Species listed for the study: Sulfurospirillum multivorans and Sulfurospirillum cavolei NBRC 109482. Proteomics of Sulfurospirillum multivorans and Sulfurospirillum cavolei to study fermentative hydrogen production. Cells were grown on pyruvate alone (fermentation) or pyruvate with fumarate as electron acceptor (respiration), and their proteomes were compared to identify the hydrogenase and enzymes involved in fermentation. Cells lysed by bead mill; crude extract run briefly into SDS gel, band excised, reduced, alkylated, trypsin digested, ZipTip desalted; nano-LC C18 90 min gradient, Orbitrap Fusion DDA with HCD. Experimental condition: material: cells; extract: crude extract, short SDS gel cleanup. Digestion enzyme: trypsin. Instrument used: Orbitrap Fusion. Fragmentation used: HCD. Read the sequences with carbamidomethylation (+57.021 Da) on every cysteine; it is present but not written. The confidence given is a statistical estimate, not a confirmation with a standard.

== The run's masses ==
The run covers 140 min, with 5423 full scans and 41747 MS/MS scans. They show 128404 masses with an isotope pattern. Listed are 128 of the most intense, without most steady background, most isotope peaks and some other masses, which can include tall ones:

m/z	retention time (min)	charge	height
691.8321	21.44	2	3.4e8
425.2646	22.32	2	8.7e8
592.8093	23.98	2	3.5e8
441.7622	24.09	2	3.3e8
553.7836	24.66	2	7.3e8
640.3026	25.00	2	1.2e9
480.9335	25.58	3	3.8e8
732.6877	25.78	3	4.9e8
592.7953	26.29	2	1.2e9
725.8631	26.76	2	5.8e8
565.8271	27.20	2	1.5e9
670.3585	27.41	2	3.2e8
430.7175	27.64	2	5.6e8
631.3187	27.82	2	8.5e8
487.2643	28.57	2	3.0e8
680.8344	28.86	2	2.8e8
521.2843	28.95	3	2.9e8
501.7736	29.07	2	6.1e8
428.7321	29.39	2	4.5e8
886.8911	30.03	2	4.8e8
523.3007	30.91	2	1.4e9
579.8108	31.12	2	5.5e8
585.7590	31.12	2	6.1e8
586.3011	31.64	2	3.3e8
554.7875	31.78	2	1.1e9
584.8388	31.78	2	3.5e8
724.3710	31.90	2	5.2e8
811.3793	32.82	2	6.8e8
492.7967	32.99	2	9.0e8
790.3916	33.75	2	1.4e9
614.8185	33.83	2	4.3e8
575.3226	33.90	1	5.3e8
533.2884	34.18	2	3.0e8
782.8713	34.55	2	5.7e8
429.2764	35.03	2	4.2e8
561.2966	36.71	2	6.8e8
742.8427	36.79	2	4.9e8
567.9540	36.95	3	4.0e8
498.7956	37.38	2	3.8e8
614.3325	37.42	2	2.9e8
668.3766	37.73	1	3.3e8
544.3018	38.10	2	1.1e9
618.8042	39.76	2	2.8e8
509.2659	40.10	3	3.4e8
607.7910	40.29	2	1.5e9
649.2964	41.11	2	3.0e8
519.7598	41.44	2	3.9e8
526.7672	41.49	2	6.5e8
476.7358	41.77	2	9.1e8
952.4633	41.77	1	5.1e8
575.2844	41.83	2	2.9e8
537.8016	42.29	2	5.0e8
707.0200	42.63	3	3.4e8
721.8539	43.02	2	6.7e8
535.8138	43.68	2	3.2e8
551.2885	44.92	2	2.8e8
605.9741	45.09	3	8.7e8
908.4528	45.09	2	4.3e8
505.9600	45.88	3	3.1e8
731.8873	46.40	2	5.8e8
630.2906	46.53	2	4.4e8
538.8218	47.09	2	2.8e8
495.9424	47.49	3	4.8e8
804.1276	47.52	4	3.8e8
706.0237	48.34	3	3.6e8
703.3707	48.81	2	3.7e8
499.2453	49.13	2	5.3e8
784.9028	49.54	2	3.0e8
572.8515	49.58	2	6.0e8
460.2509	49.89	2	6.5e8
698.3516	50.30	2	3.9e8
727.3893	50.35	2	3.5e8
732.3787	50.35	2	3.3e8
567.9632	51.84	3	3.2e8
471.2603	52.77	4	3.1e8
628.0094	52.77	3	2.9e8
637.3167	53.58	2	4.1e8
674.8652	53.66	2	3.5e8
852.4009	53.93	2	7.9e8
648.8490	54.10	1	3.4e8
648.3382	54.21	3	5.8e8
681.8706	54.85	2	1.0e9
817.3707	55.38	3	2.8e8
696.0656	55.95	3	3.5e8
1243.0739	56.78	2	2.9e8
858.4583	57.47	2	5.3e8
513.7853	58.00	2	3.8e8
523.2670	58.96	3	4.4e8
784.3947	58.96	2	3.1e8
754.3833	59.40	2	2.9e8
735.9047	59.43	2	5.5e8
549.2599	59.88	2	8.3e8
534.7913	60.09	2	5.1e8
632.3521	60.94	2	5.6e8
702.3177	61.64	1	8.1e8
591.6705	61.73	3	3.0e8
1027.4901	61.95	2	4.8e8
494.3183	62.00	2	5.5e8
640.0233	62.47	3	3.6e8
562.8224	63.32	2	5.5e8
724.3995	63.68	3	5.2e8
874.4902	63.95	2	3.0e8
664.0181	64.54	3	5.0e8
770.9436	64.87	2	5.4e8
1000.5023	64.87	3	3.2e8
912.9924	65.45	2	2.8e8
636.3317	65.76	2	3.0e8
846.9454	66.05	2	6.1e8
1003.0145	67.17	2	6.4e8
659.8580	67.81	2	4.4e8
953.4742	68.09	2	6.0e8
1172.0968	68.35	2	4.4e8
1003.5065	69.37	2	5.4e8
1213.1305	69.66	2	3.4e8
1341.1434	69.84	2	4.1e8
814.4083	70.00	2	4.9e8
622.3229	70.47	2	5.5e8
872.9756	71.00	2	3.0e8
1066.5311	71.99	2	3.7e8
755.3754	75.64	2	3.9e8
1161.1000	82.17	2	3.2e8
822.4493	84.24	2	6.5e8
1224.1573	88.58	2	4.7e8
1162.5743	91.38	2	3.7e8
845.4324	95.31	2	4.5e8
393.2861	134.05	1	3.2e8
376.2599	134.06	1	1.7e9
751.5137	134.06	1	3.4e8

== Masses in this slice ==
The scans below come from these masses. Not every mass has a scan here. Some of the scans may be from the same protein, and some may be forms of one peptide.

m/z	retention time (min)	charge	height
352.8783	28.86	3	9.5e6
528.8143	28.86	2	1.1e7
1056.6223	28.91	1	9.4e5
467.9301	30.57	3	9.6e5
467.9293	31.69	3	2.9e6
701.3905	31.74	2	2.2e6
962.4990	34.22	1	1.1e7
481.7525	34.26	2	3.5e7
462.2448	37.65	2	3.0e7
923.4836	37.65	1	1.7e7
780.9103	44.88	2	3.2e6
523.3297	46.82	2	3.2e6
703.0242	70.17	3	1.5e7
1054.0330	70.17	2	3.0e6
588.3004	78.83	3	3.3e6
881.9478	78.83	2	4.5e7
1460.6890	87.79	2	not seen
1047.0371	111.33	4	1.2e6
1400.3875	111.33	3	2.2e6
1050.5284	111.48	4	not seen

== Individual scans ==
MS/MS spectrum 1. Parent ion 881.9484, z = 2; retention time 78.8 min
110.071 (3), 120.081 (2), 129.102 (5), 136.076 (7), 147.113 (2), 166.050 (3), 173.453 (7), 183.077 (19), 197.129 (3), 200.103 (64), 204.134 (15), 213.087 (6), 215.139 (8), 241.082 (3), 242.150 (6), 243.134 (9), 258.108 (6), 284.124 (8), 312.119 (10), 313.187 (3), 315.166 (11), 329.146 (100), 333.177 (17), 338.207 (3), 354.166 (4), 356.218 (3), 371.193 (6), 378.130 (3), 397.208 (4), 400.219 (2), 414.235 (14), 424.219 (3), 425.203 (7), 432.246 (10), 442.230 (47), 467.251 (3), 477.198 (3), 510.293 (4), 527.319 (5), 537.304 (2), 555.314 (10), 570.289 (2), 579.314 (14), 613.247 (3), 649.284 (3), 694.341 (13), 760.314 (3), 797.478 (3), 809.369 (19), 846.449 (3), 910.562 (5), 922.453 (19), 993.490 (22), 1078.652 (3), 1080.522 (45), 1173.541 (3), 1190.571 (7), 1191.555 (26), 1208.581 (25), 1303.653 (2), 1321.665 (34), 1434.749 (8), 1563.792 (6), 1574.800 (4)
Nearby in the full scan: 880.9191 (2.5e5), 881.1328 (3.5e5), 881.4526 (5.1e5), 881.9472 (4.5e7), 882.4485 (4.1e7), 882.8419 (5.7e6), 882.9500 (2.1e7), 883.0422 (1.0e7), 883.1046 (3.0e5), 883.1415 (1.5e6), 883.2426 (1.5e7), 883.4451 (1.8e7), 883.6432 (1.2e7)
Candidate peptides:
1. AQEIIQSAIDDFVEGK (prob. 0.99)
From: ATP synthase gamma chain (atpG, A0AA86DZ01)
Fragment matches:
110.071 3 unknown
120.081 2 imm. F
129.102 5 y1-18
136.076 7 unknown
147.113 2 y1
166.050 3 unknown
173.453 7 unknown
183.077 19 b2-17
197.129 3 unknown
200.103 64 b2
204.134 15 y2
213.087 6 unknown
215.139 8 int. EI-28
241.082 3 unknown
242.150 6 int. IQ
243.134 9 int. EI
258.108 6 int. QE
284.124 8 unknown
312.119 10 b3-17
313.187 3 unknown
315.166 11 y3-18
329.146 100 b3
333.177 17 y3
338.207 3 int. EII-18
354.166 4 unknown
356.218 3 int. EII
371.193 6 int. QEI
378.130 3 int. DDF
397.208 4 unknown
400.219 2 int. IQSA
414.235 14 y4-18
424.219 3 b4-18
425.203 7 b4-17
432.246 10 y4
442.230 47 b4
467.251 3 unknown
477.198 3 int. DDFV
510.293 4 unknown
527.319 5 a5
537.304 2 b5-18
555.314 10 b5
570.289 2 unknown
579.314 14 y5
613.247 3 unknown
649.284 3 unknown
694.341 13 y6
760.314 3 unknown
797.478 3 unknown
809.369 19 y7
846.449 3 unknown
910.562 5 unknown
922.453 19 y8
993.490 22 y9
1078.652 3 unknown
1080.522 45 y10
1173.541 3 unknown
1190.571 7 y11-18
1191.555 26 y11-17
1208.581 25 y11
1303.653 2 y12-18
1321.665 34 y12
1434.749 8 y13
1563.792 6 y14
1574.800 4 unknown
Probable second peptide in the scan: VKVELEVLPAYMNAPDAMADDAIEIHPGTPNVYFTNHISK (5+), giving b7 797.478, y7 846.449, b8 910.562, b10 1078.652, y14 1574.800

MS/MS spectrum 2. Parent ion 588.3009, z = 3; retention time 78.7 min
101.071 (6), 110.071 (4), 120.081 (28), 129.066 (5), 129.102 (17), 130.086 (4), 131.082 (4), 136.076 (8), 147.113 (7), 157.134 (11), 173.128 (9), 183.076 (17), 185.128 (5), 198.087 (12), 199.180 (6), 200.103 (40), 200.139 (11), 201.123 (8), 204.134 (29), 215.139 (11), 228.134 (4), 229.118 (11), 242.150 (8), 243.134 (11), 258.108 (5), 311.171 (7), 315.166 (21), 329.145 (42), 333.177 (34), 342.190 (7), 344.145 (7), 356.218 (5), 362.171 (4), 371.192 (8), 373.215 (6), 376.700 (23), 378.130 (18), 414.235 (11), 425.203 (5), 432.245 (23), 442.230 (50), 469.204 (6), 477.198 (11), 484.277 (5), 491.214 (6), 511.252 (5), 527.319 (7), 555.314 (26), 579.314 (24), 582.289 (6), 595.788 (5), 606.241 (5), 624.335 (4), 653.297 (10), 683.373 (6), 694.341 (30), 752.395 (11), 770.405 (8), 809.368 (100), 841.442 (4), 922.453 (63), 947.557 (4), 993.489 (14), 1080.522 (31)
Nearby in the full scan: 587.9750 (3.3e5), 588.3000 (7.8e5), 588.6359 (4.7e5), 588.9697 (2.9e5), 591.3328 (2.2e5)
Same neutral mass as scan 1, at another charge and at about the same time. Recurring here: that scan's y3, y4, y5, y6, y7, y8, y9 and y10.
Candidate peptides:
1. AQEIIQSAIDDFVEGK (prob. 0.99)
From: ATP synthase gamma chain (atpG, A0AA86DZ01)
Fragment matches:
101.071 6 imm. Q
110.071 4 unknown
120.081 28 imm. F
129.066 5 unknown
129.102 17 y1-18
130.086 4 y1-17
131.082 4 unknown
136.076 8 unknown
147.113 7 y1
157.134 11 int. AI-28
173.128 9 unknown
183.076 17 b2-17
185.128 5 int. AI
198.087 12 unknown
199.180 6 unknown
200.103 40 b2
200.139 11 unknown
201.123 8 int. ID-28
204.134 29 y2
215.139 11 int. EI-28
228.134 4 unknown
229.118 11 int. ID
242.150 8 int. IQ
243.134 11 int. EI
258.108 5 int. QE
311.171 7 unknown
315.166 21 y3-18
329.145 42 b3
333.177 34 y3
342.190 7 unknown
344.145 7 int. IDD
356.218 5 int. EII
362.171 4 int. DFV
371.192 8 int. QEI
373.215 6 unknown
376.700 23 unknown
378.130 18 int. DDF
414.235 11 y4-18
425.203 5 b4-17
432.245 23 y4
442.230 50 b4
469.204 6 unknown
477.198 11 int. DDFV
484.277 5 int. QEII
491.214 6 int. IDDF
511.252 5 unknown
527.319 7 a5
555.314 26 b5
579.314 24 y5
582.289 6 unknown
595.788 5 y11-18^2
606.241 5 unknown
624.335 4 unknown
653.297 10 unknown
683.373 6 b6
694.341 30 y6
752.395 11 b7-18
770.405 8 b7
809.368 100 y7
841.442 4 b8
922.453 63 y8
947.557 4 unknown
993.489 14 y9
1080.522 31 y10

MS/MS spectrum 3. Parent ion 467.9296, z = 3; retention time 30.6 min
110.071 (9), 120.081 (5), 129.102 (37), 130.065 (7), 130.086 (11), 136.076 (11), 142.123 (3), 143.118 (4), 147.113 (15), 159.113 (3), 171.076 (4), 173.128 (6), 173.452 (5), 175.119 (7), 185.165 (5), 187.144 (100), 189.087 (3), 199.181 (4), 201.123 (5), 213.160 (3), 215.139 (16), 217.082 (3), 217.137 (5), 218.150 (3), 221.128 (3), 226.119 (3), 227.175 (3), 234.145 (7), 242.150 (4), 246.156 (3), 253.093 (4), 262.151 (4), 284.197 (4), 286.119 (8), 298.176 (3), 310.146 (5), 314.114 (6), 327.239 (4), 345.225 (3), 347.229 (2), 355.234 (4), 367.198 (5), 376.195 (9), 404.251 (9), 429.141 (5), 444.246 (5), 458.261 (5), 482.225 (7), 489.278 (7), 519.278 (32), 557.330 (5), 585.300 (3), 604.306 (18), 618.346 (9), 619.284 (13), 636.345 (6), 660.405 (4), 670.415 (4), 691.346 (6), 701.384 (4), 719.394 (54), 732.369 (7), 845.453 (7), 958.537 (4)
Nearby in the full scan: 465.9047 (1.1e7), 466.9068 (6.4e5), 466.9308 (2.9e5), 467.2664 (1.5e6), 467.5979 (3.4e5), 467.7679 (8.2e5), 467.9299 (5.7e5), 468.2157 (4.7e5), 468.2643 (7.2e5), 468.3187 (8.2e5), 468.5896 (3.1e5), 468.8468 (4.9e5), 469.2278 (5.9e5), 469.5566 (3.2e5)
Candidate peptides:
1. TDKVILIHN[Deamidated]GYK (prob. 0.99)
From: ATP synthase gamma chain (atpG, A0AA86DZ01)
Fragment matches:
110.071 9 imm. H
120.081 5 unknown
129.102 37 y1-18
130.065 7 unknown
130.086 11 y1-17
136.076 11 imm. Y
142.123 3 unknown
143.118 4 unknown
147.113 15 y1
159.113 3 unknown
171.076 4 unknown
173.128 6 unknown
173.452 5 unknown
175.119 7 unknown
185.165 5 unknown
187.144 100 unknown
189.087 3 a2
199.181 4 unknown
201.123 5 unknown
213.160 3 unknown
215.139 16 unknown
217.082 3 b2
217.137 5 unknown
218.150 3 unknown
221.128 3 unknown
226.119 3 unknown
227.175 3 unknown
234.145 7 unknown
242.150 4 unknown
246.156 3 unknown
253.093 4 unknown
262.151 4 unknown
284.197 4 unknown
286.119 8 unknown
298.176 3 unknown
310.146 5 y5^2
314.114 6 unknown
327.239 4 unknown
345.225 3 unknown
347.229 2 unknown
355.234 4 unknown
367.198 5 y3
376.195 9 unknown
404.251 9 unknown
429.141 5 unknown
444.246 5 b4
458.261 5 unknown
482.225 7 y4
489.278 7 unknown
519.278 32 unknown
557.330 5 b5
585.300 3 unknown
604.306 18 unknown
618.346 9 unknown
619.284 13 y5
636.345 6 unknown
660.405 4 unknown
670.415 4 b6
691.346 6 unknown
701.384 4 unknown
719.394 54 unknown
732.369 7 y6
845.453 7 y7
958.537 4 y8

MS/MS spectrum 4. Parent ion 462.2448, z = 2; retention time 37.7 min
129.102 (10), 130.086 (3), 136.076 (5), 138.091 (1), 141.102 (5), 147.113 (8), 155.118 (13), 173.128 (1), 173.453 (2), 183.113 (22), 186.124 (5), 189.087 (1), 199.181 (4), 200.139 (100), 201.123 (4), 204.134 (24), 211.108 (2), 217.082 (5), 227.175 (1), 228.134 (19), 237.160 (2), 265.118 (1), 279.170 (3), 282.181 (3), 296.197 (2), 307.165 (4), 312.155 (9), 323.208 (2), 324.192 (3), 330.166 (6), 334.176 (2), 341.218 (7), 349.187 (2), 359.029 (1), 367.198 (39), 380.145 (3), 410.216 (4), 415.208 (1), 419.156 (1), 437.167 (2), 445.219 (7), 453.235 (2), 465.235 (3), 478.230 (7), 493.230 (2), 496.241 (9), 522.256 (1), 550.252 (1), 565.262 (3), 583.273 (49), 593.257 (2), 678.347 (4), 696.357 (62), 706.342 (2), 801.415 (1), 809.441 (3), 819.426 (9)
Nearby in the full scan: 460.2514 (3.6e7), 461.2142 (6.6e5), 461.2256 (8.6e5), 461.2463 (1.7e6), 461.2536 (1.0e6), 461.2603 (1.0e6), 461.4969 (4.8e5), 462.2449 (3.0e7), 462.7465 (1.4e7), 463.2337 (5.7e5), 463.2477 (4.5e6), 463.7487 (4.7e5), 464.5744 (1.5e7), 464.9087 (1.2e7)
Candidate peptides:
1. NLLSEYGK (prob. 0.99)
From: ATP synthase gamma chain (atpG, A0AA86DZ01)
Fragment matches:
129.102 10 y1-18
130.086 3 y1-17
136.076 5 imm. Y
138.091 1 unknown
141.102 5 unknown
147.113 8 y1
155.118 13 unknown
173.128 1 int. LS-28
173.453 2 unknown
183.113 22 int. LS-18
186.124 5 y2-18
189.087 1 int. SE-28
199.181 4 int. LL-28
200.139 100 a2
201.123 4 int. LS
204.134 24 y2
211.108 2 b2-17
217.082 5 int. SE
227.175 1 int. LL
228.134 19 b2
237.160 2 unknown
265.118 1 unknown
279.170 3 unknown
282.181 3 unknown
296.197 2 unknown
307.165 4 unknown
312.155 9 int. LSE-18
323.208 2 b3-18
324.192 3 b3-17
330.166 6 int. LSE
334.176 2 unknown
341.218 7 b3
349.187 2 y3-18
359.029 1 unknown
367.198 39 y3
380.145 3 int. SEY
410.216 4 unknown
415.208 1 unknown
419.156 1 unknown
437.167 2 int. SEYG
445.219 7 unknown
453.235 2 unknown
465.235 3 unknown
478.230 7 y4-18
493.230 2 int. LSEY
496.241 9 y4
522.256 1 unknown
550.252 1 unknown
565.262 3 y5-18
583.273 49 y5
593.257 2 unknown
678.347 4 y6-18
696.357 62 y6
706.342 2 unknown
801.415 1 unknown
809.441 3 y7
819.426 9 unknown

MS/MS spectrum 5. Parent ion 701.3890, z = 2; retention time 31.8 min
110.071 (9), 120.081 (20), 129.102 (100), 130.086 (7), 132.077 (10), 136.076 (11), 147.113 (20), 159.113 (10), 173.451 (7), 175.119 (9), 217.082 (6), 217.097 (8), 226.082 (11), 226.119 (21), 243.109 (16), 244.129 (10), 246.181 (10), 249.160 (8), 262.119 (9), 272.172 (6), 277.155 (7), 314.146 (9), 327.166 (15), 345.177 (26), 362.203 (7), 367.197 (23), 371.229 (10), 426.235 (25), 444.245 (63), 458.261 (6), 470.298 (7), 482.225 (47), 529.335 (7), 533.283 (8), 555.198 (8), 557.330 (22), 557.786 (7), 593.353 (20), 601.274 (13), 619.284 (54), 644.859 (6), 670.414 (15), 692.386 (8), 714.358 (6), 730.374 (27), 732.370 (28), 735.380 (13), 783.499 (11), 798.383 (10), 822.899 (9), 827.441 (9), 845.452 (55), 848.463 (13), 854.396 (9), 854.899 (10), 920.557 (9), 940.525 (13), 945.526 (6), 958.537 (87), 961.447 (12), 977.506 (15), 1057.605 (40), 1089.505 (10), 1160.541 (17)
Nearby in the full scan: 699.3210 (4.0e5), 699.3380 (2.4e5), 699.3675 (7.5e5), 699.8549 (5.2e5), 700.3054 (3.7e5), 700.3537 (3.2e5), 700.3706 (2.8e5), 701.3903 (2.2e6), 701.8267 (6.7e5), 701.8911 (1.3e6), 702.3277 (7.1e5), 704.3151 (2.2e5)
Same neutral mass as scan 3, at another charge. Recurring here: that scan's b6, y1, y3, y4, y5, y6, y7 and y8.
Candidate peptides:
1. TDKVILIHN[Deamidated]GYK (prob. 0.99)
From: ATP synthase gamma chain (atpG, A0AA86DZ01)
Fragment matches:
110.071 9 imm. H
120.081 20 unknown
129.102 100 y1-18
130.086 7 y1-17
132.077 10 unknown
136.076 11 imm. Y
147.113 20 y1
159.113 10 unknown
173.451 7 unknown
175.119 9 unknown
217.082 6 b2
217.097 8 unknown
226.082 11 unknown
226.119 21 unknown
243.109 16 unknown
244.129 10 int. DK
246.181 10 unknown
249.160 8 unknown
262.119 9 unknown
272.172 6 unknown
277.155 7 unknown
314.146 9 unknown
327.166 15 b3-18
345.177 26 b3
362.203 7 unknown
367.197 23 y3
371.229 10 unknown
426.235 25 b4-18
444.245 63 b4
458.261 6 unknown
470.298 7 unknown
482.225 47 y4
529.335 7 a5
533.283 8 unknown
555.198 8 unknown
557.330 22 b5
557.786 7 unknown
593.353 20 y10^2
601.274 13 unknown
619.284 54 y5
644.859 6 unknown
670.414 15 b6
692.386 8 precursor-18^2
714.358 6 unknown
730.374 27 unknown
732.370 28 y6
735.380 13 unknown
783.499 11 b7
798.383 10 unknown
822.899 9 unknown
827.441 9 unknown
845.452 55 y7
848.463 13 unknown
854.396 9 unknown
854.899 10 unknown
920.557 9 b8
940.525 13 unknown
945.526 6 unknown
958.537 87 y8
961.447 12 unknown
977.506 15 unknown
1057.605 40 y9
1089.505 10 unknown
1160.541 17 unknown

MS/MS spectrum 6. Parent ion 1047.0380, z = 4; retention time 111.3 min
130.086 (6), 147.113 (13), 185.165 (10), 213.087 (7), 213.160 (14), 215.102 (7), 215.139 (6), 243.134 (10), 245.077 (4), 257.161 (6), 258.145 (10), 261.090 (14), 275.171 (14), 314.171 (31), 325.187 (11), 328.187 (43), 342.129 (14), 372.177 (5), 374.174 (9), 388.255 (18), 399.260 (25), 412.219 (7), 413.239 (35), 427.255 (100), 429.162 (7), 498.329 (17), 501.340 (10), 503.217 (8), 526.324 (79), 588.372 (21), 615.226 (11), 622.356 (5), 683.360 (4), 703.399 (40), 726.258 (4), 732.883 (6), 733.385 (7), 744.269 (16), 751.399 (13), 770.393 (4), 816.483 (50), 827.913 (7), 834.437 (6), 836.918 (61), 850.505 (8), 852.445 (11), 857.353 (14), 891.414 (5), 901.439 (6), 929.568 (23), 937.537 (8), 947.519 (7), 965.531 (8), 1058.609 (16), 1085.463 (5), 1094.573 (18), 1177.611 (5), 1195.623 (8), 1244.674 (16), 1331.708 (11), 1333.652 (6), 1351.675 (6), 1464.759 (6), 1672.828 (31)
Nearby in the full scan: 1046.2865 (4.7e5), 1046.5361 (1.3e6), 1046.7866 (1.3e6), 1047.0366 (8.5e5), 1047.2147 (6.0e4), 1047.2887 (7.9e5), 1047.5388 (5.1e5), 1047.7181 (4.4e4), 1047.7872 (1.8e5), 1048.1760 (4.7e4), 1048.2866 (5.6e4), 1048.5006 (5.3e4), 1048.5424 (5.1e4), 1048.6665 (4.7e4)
Candidate peptides:
1. IVDVVPVQSPLETLETSSLMELEPDESGEEILDSLLQK isolated at M+3 (prob. 0.99)
From: ATP synthase gamma chain (atpG, A0AA86DZ01)
Fragment matches:
130.086 6 y1-17
147.113 13 y1
185.165 10 a2
213.087 7 int. PD
213.160 14 b2
215.102 7 int. VD
215.139 6 int. TL
243.134 10 int. LE
245.077 4 int. DE
257.161 6 y2-18
258.145 10 y2-17
261.090 14 int. ME
275.171 14 y2
314.171 31 int. VDV
325.187 11 int. PVQ
328.187 43 b3
342.129 14 int. EPD
372.177 5 int. ELE
374.174 9 int. LME
388.255 18 y3
399.260 25 a4
412.219 7 int. PVQS
413.239 35 int. VDVV
427.255 100 b4
429.162 7 int. PDES
498.329 17 a5
501.340 10 y4
503.217 8 int. MELE
526.324 79 b5
588.372 21 y5
615.226 11 int. PDESGE
622.356 5 int. PVQSPL
683.360 4 int. PLETLE
703.399 40 y6
726.258 4 unknown
732.883 6 unknown
733.385 7 unknown
744.269 16 unknown
751.399 13 unknown
770.393 4 unknown
816.483 50 y7
827.913 7 y15-18^2
834.437 6 unknown
836.918 61 y15^2
850.505 8 b8
852.445 11 unknown
857.353 14 unknown
891.414 5 unknown
901.439 6 y16^2
929.568 23 y8
937.537 8 b9
947.519 7 unknown
965.531 8 unknown
1058.609 16 y9
1085.463 5 unknown
1094.573 18 unknown
1177.611 5 unknown
1195.623 8 unknown
1244.674 16 y11
1331.708 11 y12
1333.652 6 unknown
1351.675 6 unknown
1464.759 6 unknown
1672.828 31 y15

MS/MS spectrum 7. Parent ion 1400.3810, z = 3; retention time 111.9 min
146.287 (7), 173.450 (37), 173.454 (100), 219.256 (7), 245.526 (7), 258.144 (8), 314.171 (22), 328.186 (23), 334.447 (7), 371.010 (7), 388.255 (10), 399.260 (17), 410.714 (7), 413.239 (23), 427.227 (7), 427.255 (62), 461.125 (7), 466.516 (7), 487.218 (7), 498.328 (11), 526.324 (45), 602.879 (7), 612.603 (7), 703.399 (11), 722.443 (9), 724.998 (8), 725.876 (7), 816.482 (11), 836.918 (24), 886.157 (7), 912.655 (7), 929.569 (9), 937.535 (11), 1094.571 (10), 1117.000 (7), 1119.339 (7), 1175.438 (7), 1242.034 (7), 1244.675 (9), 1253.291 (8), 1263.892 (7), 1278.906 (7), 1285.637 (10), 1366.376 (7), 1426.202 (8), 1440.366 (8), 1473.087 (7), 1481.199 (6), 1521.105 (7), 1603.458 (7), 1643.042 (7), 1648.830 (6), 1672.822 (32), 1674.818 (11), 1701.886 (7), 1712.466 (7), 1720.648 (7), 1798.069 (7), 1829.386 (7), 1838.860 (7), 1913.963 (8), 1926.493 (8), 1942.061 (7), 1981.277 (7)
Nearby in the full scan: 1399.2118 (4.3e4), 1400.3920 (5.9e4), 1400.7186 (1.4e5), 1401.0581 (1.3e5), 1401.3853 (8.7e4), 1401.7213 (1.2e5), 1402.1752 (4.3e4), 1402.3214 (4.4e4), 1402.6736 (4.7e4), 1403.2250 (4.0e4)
Candidate peptides:
1. IVDVVPVQSPLETLETSSLM[Oxidation]ELEPDESGEEILDSLLQK isolated at M+1 (prob. 0.85)
2. IVDVVPVQSP[Oxidation]LETLETSSLMELEPDESGEEILDSLLQK isolated at M+1 (prob. 0.05)
The fragments leave the site open.
From: ATP synthase gamma chain (atpG, A0AA86DZ01)
Fragment matches (best match):
146.287 7 unknown
173.450 37 unknown
173.454 100 unknown
219.256 7 unknown
245.526 7 unknown
258.144 8 y2-17
314.171 22 int. VDV
328.186 23 b3
334.447 7 unknown
371.010 7 unknown
388.255 10 y3
399.260 17 a4
410.714 7 unknown
413.239 23 int. VDVV
427.227 7 unknown
427.255 62 b4
461.125 7 unknown
466.516 7 unknown
487.218 7 unknown
498.328 11 a5
526.324 45 b5
602.879 7 unknown
612.603 7 unknown
703.399 11 y6
722.443 9 b7
724.998 8 unknown
725.876 7 unknown
816.482 11 y7
836.918 24 y15^2
886.157 7 unknown
912.655 7 unknown
929.569 9 y8
937.535 11 b9
1094.571 10 unknown
1117.000 7 unknown
1119.339 7 unknown
1175.438 7 unknown
1242.034 7 unknown
1244.675 9 y11
1253.291 8 unknown
1263.892 7 unknown
1278.906 7 unknown
1285.637 10 unknown
1366.376 7 unknown
1426.202 8 unknown
1440.366 8 unknown
1473.087 7 unknown
1481.199 6 unknown
1521.105 7 unknown
1603.458 7 unknown
1643.042 7 unknown
1648.830 6 unknown
1672.822 32 y15
1674.818 11 y30^2
1701.886 7 unknown
1712.466 7 unknown
1720.648 7 unknown
1798.069 7 unknown
1829.386 7 unknown
1838.860 7 unknown
1913.963 8 unknown
1926.493 8 unknown
1942.061 7 unknown
1981.277 7 unknown

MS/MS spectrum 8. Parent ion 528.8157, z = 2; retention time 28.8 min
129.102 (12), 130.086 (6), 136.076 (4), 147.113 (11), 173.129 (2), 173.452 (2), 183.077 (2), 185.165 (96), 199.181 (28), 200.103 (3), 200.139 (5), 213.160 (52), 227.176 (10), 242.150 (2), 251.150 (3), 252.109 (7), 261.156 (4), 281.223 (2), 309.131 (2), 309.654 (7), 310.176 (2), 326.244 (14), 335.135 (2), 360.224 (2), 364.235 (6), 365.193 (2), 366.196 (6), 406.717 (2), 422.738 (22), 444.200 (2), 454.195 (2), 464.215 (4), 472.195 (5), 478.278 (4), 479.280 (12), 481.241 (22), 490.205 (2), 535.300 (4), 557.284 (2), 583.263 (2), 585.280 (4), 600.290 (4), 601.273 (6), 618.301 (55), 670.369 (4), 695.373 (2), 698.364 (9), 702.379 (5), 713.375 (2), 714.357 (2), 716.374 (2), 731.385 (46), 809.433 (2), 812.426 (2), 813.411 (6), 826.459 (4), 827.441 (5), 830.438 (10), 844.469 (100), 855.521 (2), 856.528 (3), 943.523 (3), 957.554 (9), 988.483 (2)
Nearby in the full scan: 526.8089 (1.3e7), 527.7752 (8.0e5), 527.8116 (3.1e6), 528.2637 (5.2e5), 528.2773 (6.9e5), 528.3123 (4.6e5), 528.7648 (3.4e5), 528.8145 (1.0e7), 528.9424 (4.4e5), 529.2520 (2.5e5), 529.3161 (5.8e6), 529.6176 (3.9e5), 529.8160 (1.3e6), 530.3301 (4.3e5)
Candidate peptides:
1. VILIHNGYK (prob. 0.99)
From: ATP synthase gamma chain (atpG, A0AA86DZ01)
Fragment matches:
129.102 12 y1-18
130.086 6 y1-17
136.076 4 imm. Y
147.113 11 y1
173.129 2 unknown
173.452 2 unknown
183.077 2 unknown
185.165 96 a2
199.181 28 unknown
200.103 3 unknown
200.139 5 unknown
213.160 52 b2
227.176 10 unknown
242.150 2 unknown
251.150 3 int. IH
252.109 7 int. HN
261.156 4 unknown
281.223 2 unknown
309.131 2 int. HNG
309.654 7 y5^2
310.176 2 y2
326.244 14 b3
335.135 2 int. NGY
360.224 2 unknown
364.235 6 int. LIH
365.193 2 int. IHN
366.196 6 y6^2
406.717 2 unknown
422.738 22 y7^2
444.200 2 unknown
454.195 2 unknown
464.215 4 y4-17
472.195 5 int. HNGY
478.278 4 int. LIHN
479.280 12 y8^2
481.241 22 y4
490.205 2 unknown
535.300 4 unknown
557.284 2 unknown
583.263 2 unknown
585.280 4 unknown
600.290 4 unknown
601.273 6 y5-17
618.301 55 y5
670.369 4 unknown
695.373 2 unknown
698.364 9 unknown
702.379 5 unknown
713.375 2 unknown
714.357 2 y6-17
716.374 2 unknown
731.385 46 y6
809.433 2 unknown
812.426 2 unknown
813.411 6 unknown
826.459 4 unknown
827.441 5 y7-17
830.438 10 unknown
844.469 100 y7
855.521 2 unknown
856.528 3 unknown
943.523 3 unknown
957.554 9 y8
988.483 2 unknown
Probable second peptide in the scan: IIQNDLVNK (2+), giving b2 227.176, y2 261.156, y3 360.224, y6 702.379, y7 830.438, y8 943.523

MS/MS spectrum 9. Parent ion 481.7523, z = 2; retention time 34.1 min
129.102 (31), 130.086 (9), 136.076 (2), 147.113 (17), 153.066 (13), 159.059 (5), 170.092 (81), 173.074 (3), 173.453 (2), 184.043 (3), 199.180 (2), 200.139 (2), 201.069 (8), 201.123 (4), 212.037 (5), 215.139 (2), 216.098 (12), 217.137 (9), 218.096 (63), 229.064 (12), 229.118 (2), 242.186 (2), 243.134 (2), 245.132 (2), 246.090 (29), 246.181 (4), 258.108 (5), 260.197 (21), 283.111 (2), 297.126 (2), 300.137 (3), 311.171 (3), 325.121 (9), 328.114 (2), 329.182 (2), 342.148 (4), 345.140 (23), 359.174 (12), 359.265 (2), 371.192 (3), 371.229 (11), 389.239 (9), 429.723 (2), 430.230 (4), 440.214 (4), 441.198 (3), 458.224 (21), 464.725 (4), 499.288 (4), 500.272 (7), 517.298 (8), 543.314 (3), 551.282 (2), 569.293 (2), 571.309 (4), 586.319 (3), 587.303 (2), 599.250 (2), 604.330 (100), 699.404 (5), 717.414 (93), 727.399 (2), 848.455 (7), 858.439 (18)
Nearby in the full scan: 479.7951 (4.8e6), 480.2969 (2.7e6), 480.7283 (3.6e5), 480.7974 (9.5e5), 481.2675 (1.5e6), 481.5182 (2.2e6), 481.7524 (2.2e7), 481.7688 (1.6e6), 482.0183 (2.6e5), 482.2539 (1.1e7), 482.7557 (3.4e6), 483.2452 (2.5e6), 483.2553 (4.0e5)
Candidate peptides:
1. NMISQELK (prob. 0.99)
From: ATP synthase gamma chain (atpG, A0AA86DZ01)
Fragment matches:
129.102 31 y1-18
130.086 9 y1-17
136.076 2 unknown
147.113 17 y1
153.066 13 unknown
159.059 5 unknown
170.092 81 unknown
173.074 3 unknown
173.453 2 unknown
184.043 3 unknown
199.180 2 unknown
200.139 2 unknown
201.069 8 unknown
201.123 4 int. IS
212.037 5 unknown
215.139 2 int. EL-28
216.098 12 int. SQ
217.137 9 int. MI-28
218.096 63 a2
229.064 12 b2-17
229.118 2 unknown
242.186 2 y2-18
243.134 2 int. EL
245.132 2 int. MI
246.090 29 b2
246.181 4 unknown
258.108 5 int. QE
260.197 21 y2
283.111 2 unknown
297.126 2 unknown
300.137 3 unknown
311.171 3 int. ISQ-18
325.121 9 unknown
328.114 2 unknown
329.182 2 int. ISQ
342.148 4 b3-17
345.140 23 int. SQE
359.174 12 b3
359.265 2 unknown
371.192 3 int. QEL
371.229 11 y3-18
389.239 9 y3
429.723 2 unknown
430.230 4 unknown
440.214 4 unknown
441.198 3 unknown
458.224 21 int. ISQE
464.725 4 unknown
499.288 4 y4-18
500.272 7 y4-17
517.298 8 y4
543.314 3 unknown
551.282 2 unknown
569.293 2 unknown
571.309 4 unknown
586.319 3 y5-18
587.303 2 y5-17
599.250 2 unknown
604.330 100 y5
699.404 5 y6-18
717.414 93 y6
727.399 2 unknown
848.455 7 y7
858.439 18 unknown

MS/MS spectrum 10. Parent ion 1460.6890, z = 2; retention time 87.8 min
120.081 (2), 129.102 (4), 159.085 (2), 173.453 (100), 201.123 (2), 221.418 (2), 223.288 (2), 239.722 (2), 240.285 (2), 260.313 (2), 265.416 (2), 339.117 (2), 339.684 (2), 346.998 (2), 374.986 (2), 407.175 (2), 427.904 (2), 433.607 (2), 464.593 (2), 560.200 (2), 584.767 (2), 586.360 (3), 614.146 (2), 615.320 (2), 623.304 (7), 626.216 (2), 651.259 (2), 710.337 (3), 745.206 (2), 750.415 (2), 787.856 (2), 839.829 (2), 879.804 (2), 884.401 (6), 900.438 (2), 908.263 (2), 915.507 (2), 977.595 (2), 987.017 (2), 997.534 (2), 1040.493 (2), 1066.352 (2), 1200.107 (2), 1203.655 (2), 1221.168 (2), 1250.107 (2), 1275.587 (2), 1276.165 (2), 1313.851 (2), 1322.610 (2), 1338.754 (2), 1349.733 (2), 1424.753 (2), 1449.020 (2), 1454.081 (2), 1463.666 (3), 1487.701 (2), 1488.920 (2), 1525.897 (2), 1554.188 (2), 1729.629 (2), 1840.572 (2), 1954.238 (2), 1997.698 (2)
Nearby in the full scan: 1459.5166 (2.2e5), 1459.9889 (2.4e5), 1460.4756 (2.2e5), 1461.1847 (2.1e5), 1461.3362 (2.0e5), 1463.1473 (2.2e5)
Candidate peptides:
1. GMAFFNFQGTELLTSYAGVSSSPSYEK isolated at M+2 (prob. 0.60)
From: ATP synthase gamma chain (atpG, A0AA86DZ01), if the peptide is right
Fragment matches:
120.081 2 imm. F
129.102 4 y1-18
159.085 2 unknown
173.453 100 unknown
201.123 2 unknown
221.418 2 unknown
223.288 2 unknown
239.722 2 unknown
240.285 2 unknown
260.313 2 unknown
265.416 2 unknown
339.117 2 unknown
339.684 2 unknown
346.998 2 unknown
374.986 2 unknown
407.175 2 b4
427.904 2 unknown
433.607 2 unknown
464.593 2 unknown
560.200 2 unknown
584.767 2 unknown
586.360 3 unknown
614.146 2 unknown
615.320 2 unknown
623.304 7 y5
626.216 2 unknown
651.259 2 b6-17
710.337 3 y6
745.206 2 unknown
750.415 2 unknown
787.856 2 unknown
839.829 2 unknown
879.804 2 unknown
884.401 6 y8
900.438 2 y17-18^2
908.263 2 unknown
915.507 2 unknown
977.595 2 unknown
987.017 2 unknown
997.534 2 unknown
1040.493 2 y10
1066.352 2 unknown
1200.107 2 unknown
1203.655 2 unknown
1221.168 2 unknown
1250.107 2 unknown
1275.587 2 unknown
1276.165 2 unknown
1313.851 2 unknown
1322.610 2 unknown
1338.754 2 unknown
1349.733 2 unknown
1424.753 2 unknown
1449.020 2 unknown
1454.081 2 unknown
1463.666 3 unknown
1487.701 2 unknown
1488.920 2 unknown
1525.897 2 unknown
1554.188 2 unknown
1729.629 2 unknown
1840.572 2 unknown
1954.238 2 unknown
1997.698 2 unknown

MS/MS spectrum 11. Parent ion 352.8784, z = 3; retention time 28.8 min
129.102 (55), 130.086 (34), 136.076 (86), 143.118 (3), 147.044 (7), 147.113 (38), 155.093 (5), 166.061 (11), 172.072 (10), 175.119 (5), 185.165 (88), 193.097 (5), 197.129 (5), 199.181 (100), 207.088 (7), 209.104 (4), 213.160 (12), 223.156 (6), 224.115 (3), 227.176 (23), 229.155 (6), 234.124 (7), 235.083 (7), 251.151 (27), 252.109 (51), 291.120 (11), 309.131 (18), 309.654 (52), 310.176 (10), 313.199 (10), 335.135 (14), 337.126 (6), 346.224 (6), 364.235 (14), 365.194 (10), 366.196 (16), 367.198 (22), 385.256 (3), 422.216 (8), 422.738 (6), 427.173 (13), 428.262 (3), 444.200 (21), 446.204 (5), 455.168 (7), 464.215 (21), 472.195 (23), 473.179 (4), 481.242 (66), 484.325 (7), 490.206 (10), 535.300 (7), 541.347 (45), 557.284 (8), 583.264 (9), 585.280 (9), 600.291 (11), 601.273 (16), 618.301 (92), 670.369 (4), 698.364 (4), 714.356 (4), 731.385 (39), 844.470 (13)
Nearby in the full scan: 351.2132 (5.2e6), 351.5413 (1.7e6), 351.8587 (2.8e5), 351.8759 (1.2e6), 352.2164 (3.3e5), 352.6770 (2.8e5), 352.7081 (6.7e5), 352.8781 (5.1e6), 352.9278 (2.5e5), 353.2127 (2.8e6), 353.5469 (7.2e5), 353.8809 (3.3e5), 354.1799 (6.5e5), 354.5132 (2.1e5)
The same neutral mass as scan 8, at another charge and at about the same time. Recurring here: that scan's y2, y4, y5, y5^2, y6, y6^2, y7 and y7^2.
Candidate peptides:
1. VILIHNGYK (prob. 0.99)
From: ATP synthase gamma chain (atpG, A0AA86DZ01)
Fragment matches:
129.102 55 y1-18
130.086 34 y1-17
136.076 86 imm. Y
143.118 3 unknown
147.044 7 unknown
147.113 38 y1
155.093 5 unknown
166.061 11 unknown
172.072 10 int. NG
175.119 5 unknown
185.165 88 a2
193.097 5 unknown
197.129 5 unknown
199.181 100 int. IL-28
207.088 7 unknown
209.104 4 unknown
213.160 12 b2
223.156 6 int. IH-28
224.115 3 int. HN-28
227.176 23 int. IL
229.155 6 unknown
234.124 7 unknown
235.083 7 unknown
251.151 27 int. IH
252.109 51 int. HN
291.120 11 unknown
309.131 18 int. HNG
309.654 52 y5^2
310.176 10 y2
313.199 10 unknown
335.135 14 int. NGY
337.126 6 unknown
346.224 6 unknown
364.235 14 int. LIH
365.194 10 int. IHN
366.196 16 y6^2
367.198 22 y3
385.256 3 unknown
422.216 8 int. IHNG
422.738 6 y7^2
427.173 13 unknown
428.262 3 unknown
444.200 21 unknown
446.204 5 unknown
455.168 7 unknown
464.215 21 y4-17
472.195 23 int. HNGY
473.179 4 unknown
481.242 66 y4
484.325 7 unknown
490.206 10 unknown
535.300 7 unknown
541.347 45 unknown
557.284 8 unknown
583.264 9 unknown
585.280 9 unknown
600.291 11 unknown
601.273 16 y5-17
618.301 92 y5
670.369 4 unknown
698.364 4 unknown
714.356 4 y6-17
731.385 39 y6
844.470 13 y7

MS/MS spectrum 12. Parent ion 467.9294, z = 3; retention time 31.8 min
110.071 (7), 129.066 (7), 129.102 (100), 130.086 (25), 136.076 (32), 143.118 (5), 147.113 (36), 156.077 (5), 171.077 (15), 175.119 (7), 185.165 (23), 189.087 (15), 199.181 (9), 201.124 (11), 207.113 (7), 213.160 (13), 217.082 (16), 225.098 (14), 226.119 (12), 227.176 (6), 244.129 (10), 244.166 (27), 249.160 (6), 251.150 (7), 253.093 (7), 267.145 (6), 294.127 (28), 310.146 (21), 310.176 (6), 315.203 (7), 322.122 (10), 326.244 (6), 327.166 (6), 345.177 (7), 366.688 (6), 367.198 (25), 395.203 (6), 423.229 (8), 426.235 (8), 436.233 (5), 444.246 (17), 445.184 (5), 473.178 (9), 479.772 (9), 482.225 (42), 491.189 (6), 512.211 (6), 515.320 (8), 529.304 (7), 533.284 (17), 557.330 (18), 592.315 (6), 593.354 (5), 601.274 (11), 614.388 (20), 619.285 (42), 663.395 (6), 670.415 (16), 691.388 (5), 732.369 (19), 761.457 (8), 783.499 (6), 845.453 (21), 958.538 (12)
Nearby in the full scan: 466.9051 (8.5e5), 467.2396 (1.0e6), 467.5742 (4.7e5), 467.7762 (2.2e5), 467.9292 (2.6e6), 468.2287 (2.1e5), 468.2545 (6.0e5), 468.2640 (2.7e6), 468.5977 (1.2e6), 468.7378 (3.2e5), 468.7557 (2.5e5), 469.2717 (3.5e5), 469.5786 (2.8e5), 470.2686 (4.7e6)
The same precursor as scan 3. The peaks in common include scan 3's y1, y3, y4, y5, y5^2, y6, y7 and y8.
Candidate peptides:
1. TDKVILIHN[Deamidated]GYK (prob. 0.99)
From: ATP synthase gamma chain (atpG, A0AA86DZ01)
Fragment matches:
110.071 7 imm. H
129.066 7 unknown
129.102 100 y1-18
130.086 25 y1-17
136.076 32 imm. Y
143.118 5 unknown
147.113 36 y1
156.077 5 unknown
171.077 15 unknown
175.119 7 unknown
185.165 23 int. VI-28
189.087 15 a2
199.181 9 int. IL-28
201.124 11 unknown
207.113 7 unknown
213.160 13 int. VI
217.082 16 b2
225.098 14 int. HN[Deamidated]-28
226.119 12 unknown
227.176 6 int. IL
244.129 10 int. DK
244.166 27 unknown
249.160 6 unknown
251.150 7 int. IH
253.093 7 int. HN[Deamidated]
267.145 6 unknown
294.127 28 unknown
310.146 21 y5^2
310.176 6 y2
315.203 7 unknown
322.122 10 unknown
326.244 6 int. VIL
327.166 6 b3-18
345.177 7 b3
366.688 6 y6^2
367.198 25 y3
395.203 6 unknown
423.229 8 y7^2
426.235 8 b4-18
436.233 5 unknown
444.246 17 b4
445.184 5 unknown
473.178 9 int. HN[Deamidated]GY
479.772 9 y8^2
482.225 42 y4
491.189 6 unknown
512.211 6 unknown
515.320 8 unknown
529.304 7 y9^2
533.284 17 unknown
557.330 18 b5
592.315 6 unknown
593.354 5 y10^2
601.274 11 unknown
614.388 20 unknown
619.285 42 y5
663.395 6 unknown
670.415 16 b6
691.388 5 unknown
732.369 19 y6
761.457 8 unknown
783.499 6 b7
845.453 21 y7
958.538 12 y8

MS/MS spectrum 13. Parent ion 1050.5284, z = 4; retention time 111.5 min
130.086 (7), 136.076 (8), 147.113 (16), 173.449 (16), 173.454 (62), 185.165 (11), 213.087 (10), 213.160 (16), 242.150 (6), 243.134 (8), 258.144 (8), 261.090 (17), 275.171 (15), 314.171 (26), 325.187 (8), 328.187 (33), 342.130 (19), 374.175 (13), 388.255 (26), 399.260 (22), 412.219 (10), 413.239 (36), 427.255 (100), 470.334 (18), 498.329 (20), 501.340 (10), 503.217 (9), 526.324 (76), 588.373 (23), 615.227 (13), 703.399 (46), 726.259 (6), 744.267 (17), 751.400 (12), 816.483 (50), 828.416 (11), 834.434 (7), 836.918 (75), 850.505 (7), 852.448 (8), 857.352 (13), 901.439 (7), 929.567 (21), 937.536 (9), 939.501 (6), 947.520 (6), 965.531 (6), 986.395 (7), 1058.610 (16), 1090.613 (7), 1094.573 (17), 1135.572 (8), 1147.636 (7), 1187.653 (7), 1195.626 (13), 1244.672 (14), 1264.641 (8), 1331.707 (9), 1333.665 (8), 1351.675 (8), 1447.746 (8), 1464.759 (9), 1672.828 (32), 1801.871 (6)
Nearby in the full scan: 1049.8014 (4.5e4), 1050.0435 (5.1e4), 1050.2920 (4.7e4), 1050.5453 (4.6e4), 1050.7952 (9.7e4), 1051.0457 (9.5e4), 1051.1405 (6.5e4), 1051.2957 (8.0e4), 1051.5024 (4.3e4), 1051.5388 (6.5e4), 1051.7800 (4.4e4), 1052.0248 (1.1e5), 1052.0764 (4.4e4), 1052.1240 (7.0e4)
Candidate peptides:
1. IVDVVPVQSPLETLETSSLM[Oxidation]ELEPDESGEEILDSLLQK isolated at M+1 (prob. 0.85)
2. IVDVVPVQSP[Oxidation]LETLETSSLMELEPDESGEEILDSLLQK isolated at M+1 (prob. 0.05)
The fragments leave the site open.
From: ATP synthase gamma chain (atpG, A0AA86DZ01)
Fragment matches (best match):
130.086 7 y1-17
136.076 8 unknown
147.113 16 y1
173.449 16 unknown
173.454 62 unknown
185.165 11 a2
213.087 10 int. PD
213.160 16 b2
242.150 6 int. LQ
243.134 8 int. LE
258.144 8 y2-17
261.090 17 unknown
275.171 15 y2
314.171 26 int. VDV
325.187 8 int. PVQ
328.187 33 b3
342.130 19 int. EPD
374.175 13 unknown
388.255 26 y3
399.260 22 a4
412.219 10 int. PVQS
413.239 36 int. VDVV
427.255 100 b4
470.334 18 unknown
498.329 20 a5
501.340 10 y4
503.217 9 unknown
526.324 76 b5
588.373 23 y5
615.227 13 int. PDESGE
703.399 46 y6
726.259 6 unknown
744.267 17 unknown
751.400 12 unknown
816.483 50 y7
828.416 11 unknown
834.434 7 unknown
836.918 75 y15^2
850.505 7 b8
852.448 8 unknown
857.352 13 unknown
901.439 7 y16^2
929.567 21 y8
937.536 9 b9
939.501 6 unknown
947.520 6 unknown
965.531 6 unknown
986.395 7 unknown
1058.610 16 y9
1090.613 7 unknown
1094.573 17 unknown
1135.572 8 unknown
1147.636 7 unknown
1187.653 7 y10
1195.626 13 unknown
1244.672 14 y11
1264.641 8 unknown
1331.707 9 y12
1333.665 8 unknown
1351.675 8 unknown
1447.746 8 unknown
1464.759 9 unknown
1672.828 32 y15
1801.871 6 y16

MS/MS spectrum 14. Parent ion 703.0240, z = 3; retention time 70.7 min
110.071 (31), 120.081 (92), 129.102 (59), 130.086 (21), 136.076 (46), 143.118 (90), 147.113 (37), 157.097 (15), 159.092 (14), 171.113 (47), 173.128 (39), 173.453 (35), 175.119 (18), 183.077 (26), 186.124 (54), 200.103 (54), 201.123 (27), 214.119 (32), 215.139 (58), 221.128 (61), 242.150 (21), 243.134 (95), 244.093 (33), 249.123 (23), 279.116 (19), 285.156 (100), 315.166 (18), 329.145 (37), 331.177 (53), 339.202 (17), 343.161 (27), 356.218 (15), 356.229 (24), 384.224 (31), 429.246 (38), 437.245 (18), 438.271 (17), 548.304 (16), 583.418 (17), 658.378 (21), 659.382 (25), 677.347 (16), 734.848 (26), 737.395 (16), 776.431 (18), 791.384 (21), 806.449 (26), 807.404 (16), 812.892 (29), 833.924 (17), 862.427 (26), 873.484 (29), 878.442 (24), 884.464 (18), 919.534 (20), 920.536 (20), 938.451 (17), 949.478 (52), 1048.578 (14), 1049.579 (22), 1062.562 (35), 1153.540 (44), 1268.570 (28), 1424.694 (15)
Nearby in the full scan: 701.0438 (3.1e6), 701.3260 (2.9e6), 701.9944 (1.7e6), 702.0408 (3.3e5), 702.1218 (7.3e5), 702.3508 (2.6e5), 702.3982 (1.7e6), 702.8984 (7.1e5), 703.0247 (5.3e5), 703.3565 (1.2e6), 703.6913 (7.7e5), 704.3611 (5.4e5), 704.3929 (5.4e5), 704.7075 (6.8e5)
Compared with scan 1, this peptide measures about 344.17 Da heavier. The peaks in common include scan 1's b2, b3 and y1. Shifted by that mass: scan 1's y2 to 548.304 (y5 here), y3 to 677.347 (y6 here), y7 to 1153.540 (y10 here), y10 to 1424.694 (y13 here).
Candidate peptides:
1. AQEIIQSAIDDFVEGKTDK (prob. 0.90)
From: ATP synthase gamma chain (atpG, A0AA86DZ01)
Fragment matches:
110.071 31 unknown
120.081 92 imm. F
129.102 59 y1-18
130.086 21 y1-17
136.076 46 unknown
143.118 90 unknown
147.113 37 y1
157.097 15 unknown
159.092 14 unknown
171.113 47 unknown
173.128 39 unknown
173.453 35 unknown
175.119 18 unknown
183.077 26 b2-17
186.124 54 unknown
200.103 54 b2
201.123 27 unknown
214.119 32 unknown
215.139 58 unknown
221.128 61 unknown
242.150 21 unknown
243.134 95 unknown
244.093 33 unknown
249.123 23 unknown
279.116 19 unknown
285.156 100 unknown
315.166 18 unknown
329.145 37 b3
331.177 53 unknown
339.202 17 unknown
343.161 27 unknown
356.218 15 unknown
356.229 24 unknown
384.224 31 unknown
429.246 38 unknown
437.245 18 unknown
438.271 17 unknown
548.304 16 y5
583.418 17 unknown
658.378 21 unknown
659.382 25 unknown
677.347 16 y6
734.848 26 unknown
737.395 16 unknown
776.431 18 unknown
791.384 21 unknown
806.449 26 unknown
807.404 16 unknown
812.892 29 unknown
833.924 17 unknown
862.427 26 unknown
873.484 29 unknown
878.442 24 unknown
884.464 18 unknown
919.534 20 unknown
920.536 20 unknown
938.451 17 unknown
949.478 52 unknown
1048.578 14 unknown
1049.579 22 unknown
1062.562 35 unknown
1153.540 44 y10
1268.570 28 unknown
1424.694 15 y13

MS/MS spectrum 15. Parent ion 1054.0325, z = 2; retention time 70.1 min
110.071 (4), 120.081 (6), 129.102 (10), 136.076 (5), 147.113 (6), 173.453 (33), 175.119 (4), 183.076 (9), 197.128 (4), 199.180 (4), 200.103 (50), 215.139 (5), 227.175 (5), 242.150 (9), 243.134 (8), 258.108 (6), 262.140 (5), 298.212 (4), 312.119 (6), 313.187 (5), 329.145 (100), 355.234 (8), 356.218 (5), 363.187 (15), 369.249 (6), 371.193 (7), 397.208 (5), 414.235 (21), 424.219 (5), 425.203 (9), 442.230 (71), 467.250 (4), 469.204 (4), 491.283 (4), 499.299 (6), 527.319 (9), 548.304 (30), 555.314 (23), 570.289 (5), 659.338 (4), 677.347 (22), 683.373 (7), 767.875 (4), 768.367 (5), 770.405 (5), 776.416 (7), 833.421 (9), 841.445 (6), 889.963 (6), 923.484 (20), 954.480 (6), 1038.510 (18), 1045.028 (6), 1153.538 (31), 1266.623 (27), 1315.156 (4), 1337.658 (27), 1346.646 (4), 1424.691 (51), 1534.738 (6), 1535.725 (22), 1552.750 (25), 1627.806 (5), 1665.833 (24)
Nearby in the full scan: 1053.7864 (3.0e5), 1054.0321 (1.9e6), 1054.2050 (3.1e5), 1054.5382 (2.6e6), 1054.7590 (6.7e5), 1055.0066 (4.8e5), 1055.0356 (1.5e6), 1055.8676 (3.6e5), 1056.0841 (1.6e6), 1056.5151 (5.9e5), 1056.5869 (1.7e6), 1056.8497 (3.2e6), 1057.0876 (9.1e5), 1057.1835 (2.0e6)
The same neutral mass as scan 14, at another charge. The peaks in common include that scan's b2, b3, y1, y5, y6, y10 and y13.
Candidate peptides:
1. AQEIIQSAIDDFVEGKTDK (prob. 0.99)
From: ATP synthase gamma chain (atpG, A0AA86DZ01)
Fragment matches:
110.071 4 unknown
120.081 6 imm. F
129.102 10 y1-18
136.076 5 unknown
147.113 6 y1
173.453 33 unknown
175.119 4 unknown
183.076 9 b2-17
197.128 4 unknown
199.180 4 int. II-28
200.103 50 b2
215.139 5 int. EI-28
227.175 5 int. II
242.150 9 int. IQ
243.134 8 int. EI
258.108 6 int. QE
262.140 5 y2
298.212 4 unknown
312.119 6 b3-17
313.187 5 unknown
329.145 100 b3
355.234 8 int. IIQ
356.218 5 int. EII
363.187 15 y3
369.249 6 unknown
371.193 7 int. QEI
397.208 5 unknown
414.235 21 a4
424.219 5 b4-18
425.203 9 b4-17
442.230 71 b4
467.250 4 unknown
469.204 4 unknown
491.283 4 y4
499.299 6 unknown
527.319 9 a5
548.304 30 y5
555.314 23 b5
570.289 5 unknown
659.338 4 y6-18
677.347 22 y6
683.373 7 b6
767.875 4 y14-18^2
768.367 5 y14-17^2
770.405 5 b7
776.416 7 y7
833.421 9 y15^2
841.445 6 b8
889.963 6 y16^2
923.484 20 y8
954.480 6 y17^2
1038.510 18 y9
1045.028 6 precursor-18^2
1153.538 31 y10
1266.623 27 y11
1315.156 4 unknown
1337.658 27 y12
1346.646 4 unknown
1424.691 51 y13
1534.738 6 y14-18
1535.725 22 y14-17
1552.750 25 y14
1627.806 5 unknown
1665.833 24 y15

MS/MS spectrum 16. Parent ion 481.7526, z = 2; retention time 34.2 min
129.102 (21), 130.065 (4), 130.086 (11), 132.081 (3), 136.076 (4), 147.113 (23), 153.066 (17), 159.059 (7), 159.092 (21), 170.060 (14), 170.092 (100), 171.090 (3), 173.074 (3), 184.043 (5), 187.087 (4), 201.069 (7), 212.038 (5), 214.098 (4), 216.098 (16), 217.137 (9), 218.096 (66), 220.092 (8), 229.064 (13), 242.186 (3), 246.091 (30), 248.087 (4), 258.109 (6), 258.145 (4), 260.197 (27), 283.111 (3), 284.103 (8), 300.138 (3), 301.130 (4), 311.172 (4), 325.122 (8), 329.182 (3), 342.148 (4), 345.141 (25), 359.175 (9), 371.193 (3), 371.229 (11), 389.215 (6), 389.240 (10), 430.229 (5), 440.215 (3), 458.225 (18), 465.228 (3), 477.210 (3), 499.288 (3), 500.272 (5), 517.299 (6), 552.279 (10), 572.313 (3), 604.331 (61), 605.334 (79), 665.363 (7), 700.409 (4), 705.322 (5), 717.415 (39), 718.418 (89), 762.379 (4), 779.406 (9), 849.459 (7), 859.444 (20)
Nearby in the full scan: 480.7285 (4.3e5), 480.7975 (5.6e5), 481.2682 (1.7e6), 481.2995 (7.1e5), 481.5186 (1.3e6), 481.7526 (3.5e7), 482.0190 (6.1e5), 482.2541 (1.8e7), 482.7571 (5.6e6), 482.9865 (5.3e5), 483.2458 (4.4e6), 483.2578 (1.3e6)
The same precursor as scan 9 and at about the same time. The peaks in common include scan 9's b2, b3, y1, y2, y3, y4, y5 and y6.
Candidate peptides:
1. NMISQELK (prob. 0.99)
From: ATP synthase gamma chain (atpG, A0AA86DZ01)
Fragment matches:
129.102 21 y1-18
130.065 4 unknown
130.086 11 y1-17
132.081 3 unknown
136.076 4 unknown
147.113 23 y1
153.066 17 unknown
159.059 7 unknown
159.092 21 unknown
170.060 14 unknown
170.092 100 unknown
171.090 3 unknown
173.074 3 unknown
184.043 5 unknown
187.087 4 unknown
201.069 7 unknown
212.038 5 unknown
214.098 4 unknown
216.098 16 unknown
217.137 9 unknown
218.096 66 a2
220.092 8 unknown
229.064 13 b2-17
242.186 3 y2-18
246.091 30 b2
248.087 4 unknown
258.109 6 unknown
258.145 4 unknown
260.197 27 y2
283.111 3 unknown
284.103 8 unknown
300.138 3 unknown
301.130 4 unknown
311.172 4 int. ISQ-18
325.122 8 unknown
329.182 3 int. ISQ
342.148 4 b3-17
345.141 25 int. SQE
359.175 9 b3
371.193 3 int. QEL
371.229 11 y3-18
389.215 6 unknown
389.240 10 y3
430.229 5 unknown
440.215 3 unknown
458.225 18 int. ISQE
465.228 3 unknown
477.210 3 unknown
499.288 3 y4-18
500.272 5 y4-17
517.299 6 y4
552.279 10 unknown
572.313 3 unknown
604.331 61 y5
605.334 79 unknown
665.363 7 unknown
700.409 4 unknown
705.322 5 unknown
717.415 39 y6
718.418 89 unknown
762.379 4 unknown
779.406 9 unknown
849.459 7 unknown
859.444 20 unknown

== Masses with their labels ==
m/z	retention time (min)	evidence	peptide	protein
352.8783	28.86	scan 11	VILIHNGYK	atpG
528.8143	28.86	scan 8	VILIHNGYK	atpG
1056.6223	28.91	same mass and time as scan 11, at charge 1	VILIHNGYK	atpG
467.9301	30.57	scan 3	TDKVILIHN[Deamidated]GYK	atpG
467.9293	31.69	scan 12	TDKVILIHN[Deamidated]GYK	atpG
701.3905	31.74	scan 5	TDKVILIHN[Deamidated]GYK	atpG
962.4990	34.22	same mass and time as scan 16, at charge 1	NMISQELK	atpG
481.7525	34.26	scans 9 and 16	NMISQELK	atpG
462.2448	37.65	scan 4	NLLSEYGK	atpG
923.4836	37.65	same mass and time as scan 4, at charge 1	NLLSEYGK	atpG
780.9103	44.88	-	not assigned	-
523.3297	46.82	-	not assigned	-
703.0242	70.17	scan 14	AQEIIQSAIDDFVEGKTDK	atpG
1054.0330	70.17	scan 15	AQEIIQSAIDDFVEGKTDK	atpG
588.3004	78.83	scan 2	AQEIIQSAIDDFVEGK	atpG
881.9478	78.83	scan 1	AQEIIQSAIDDFVEGK	atpG
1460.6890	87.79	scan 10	GMAFFNFQGTELLTSYAGVSSSPSYEK isolated at M+2 (uncertain)	atpG, if the peptide is right
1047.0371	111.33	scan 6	IVDVVPVQSPLETLETSSLMELEPDESGEEILDSLLQK isolated at M+3	atpG
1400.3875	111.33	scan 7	IVDVVPVQSPLETLETSSLM[Oxidation]ELEPDESGEEILDSLLQK isolated at M+1 (site uncertain)	atpG
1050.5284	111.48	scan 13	IVDVVPVQSPLETLETSSLM[Oxidation]ELEPDESGEEILDSLLQK isolated at M+1 (site uncertain)	atpG

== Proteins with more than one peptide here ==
- Scans 1, 2, 3, 4, 5, 6, 7, 8, 9, 11, 12, 13, 14, 15 and 16: 7 peptides of ATP synthase gamma chain (atpG, A0AA86DZ01). These scans cover residues 107-114 and 155-228 of its 294 residues. Scan 10 may belong here too.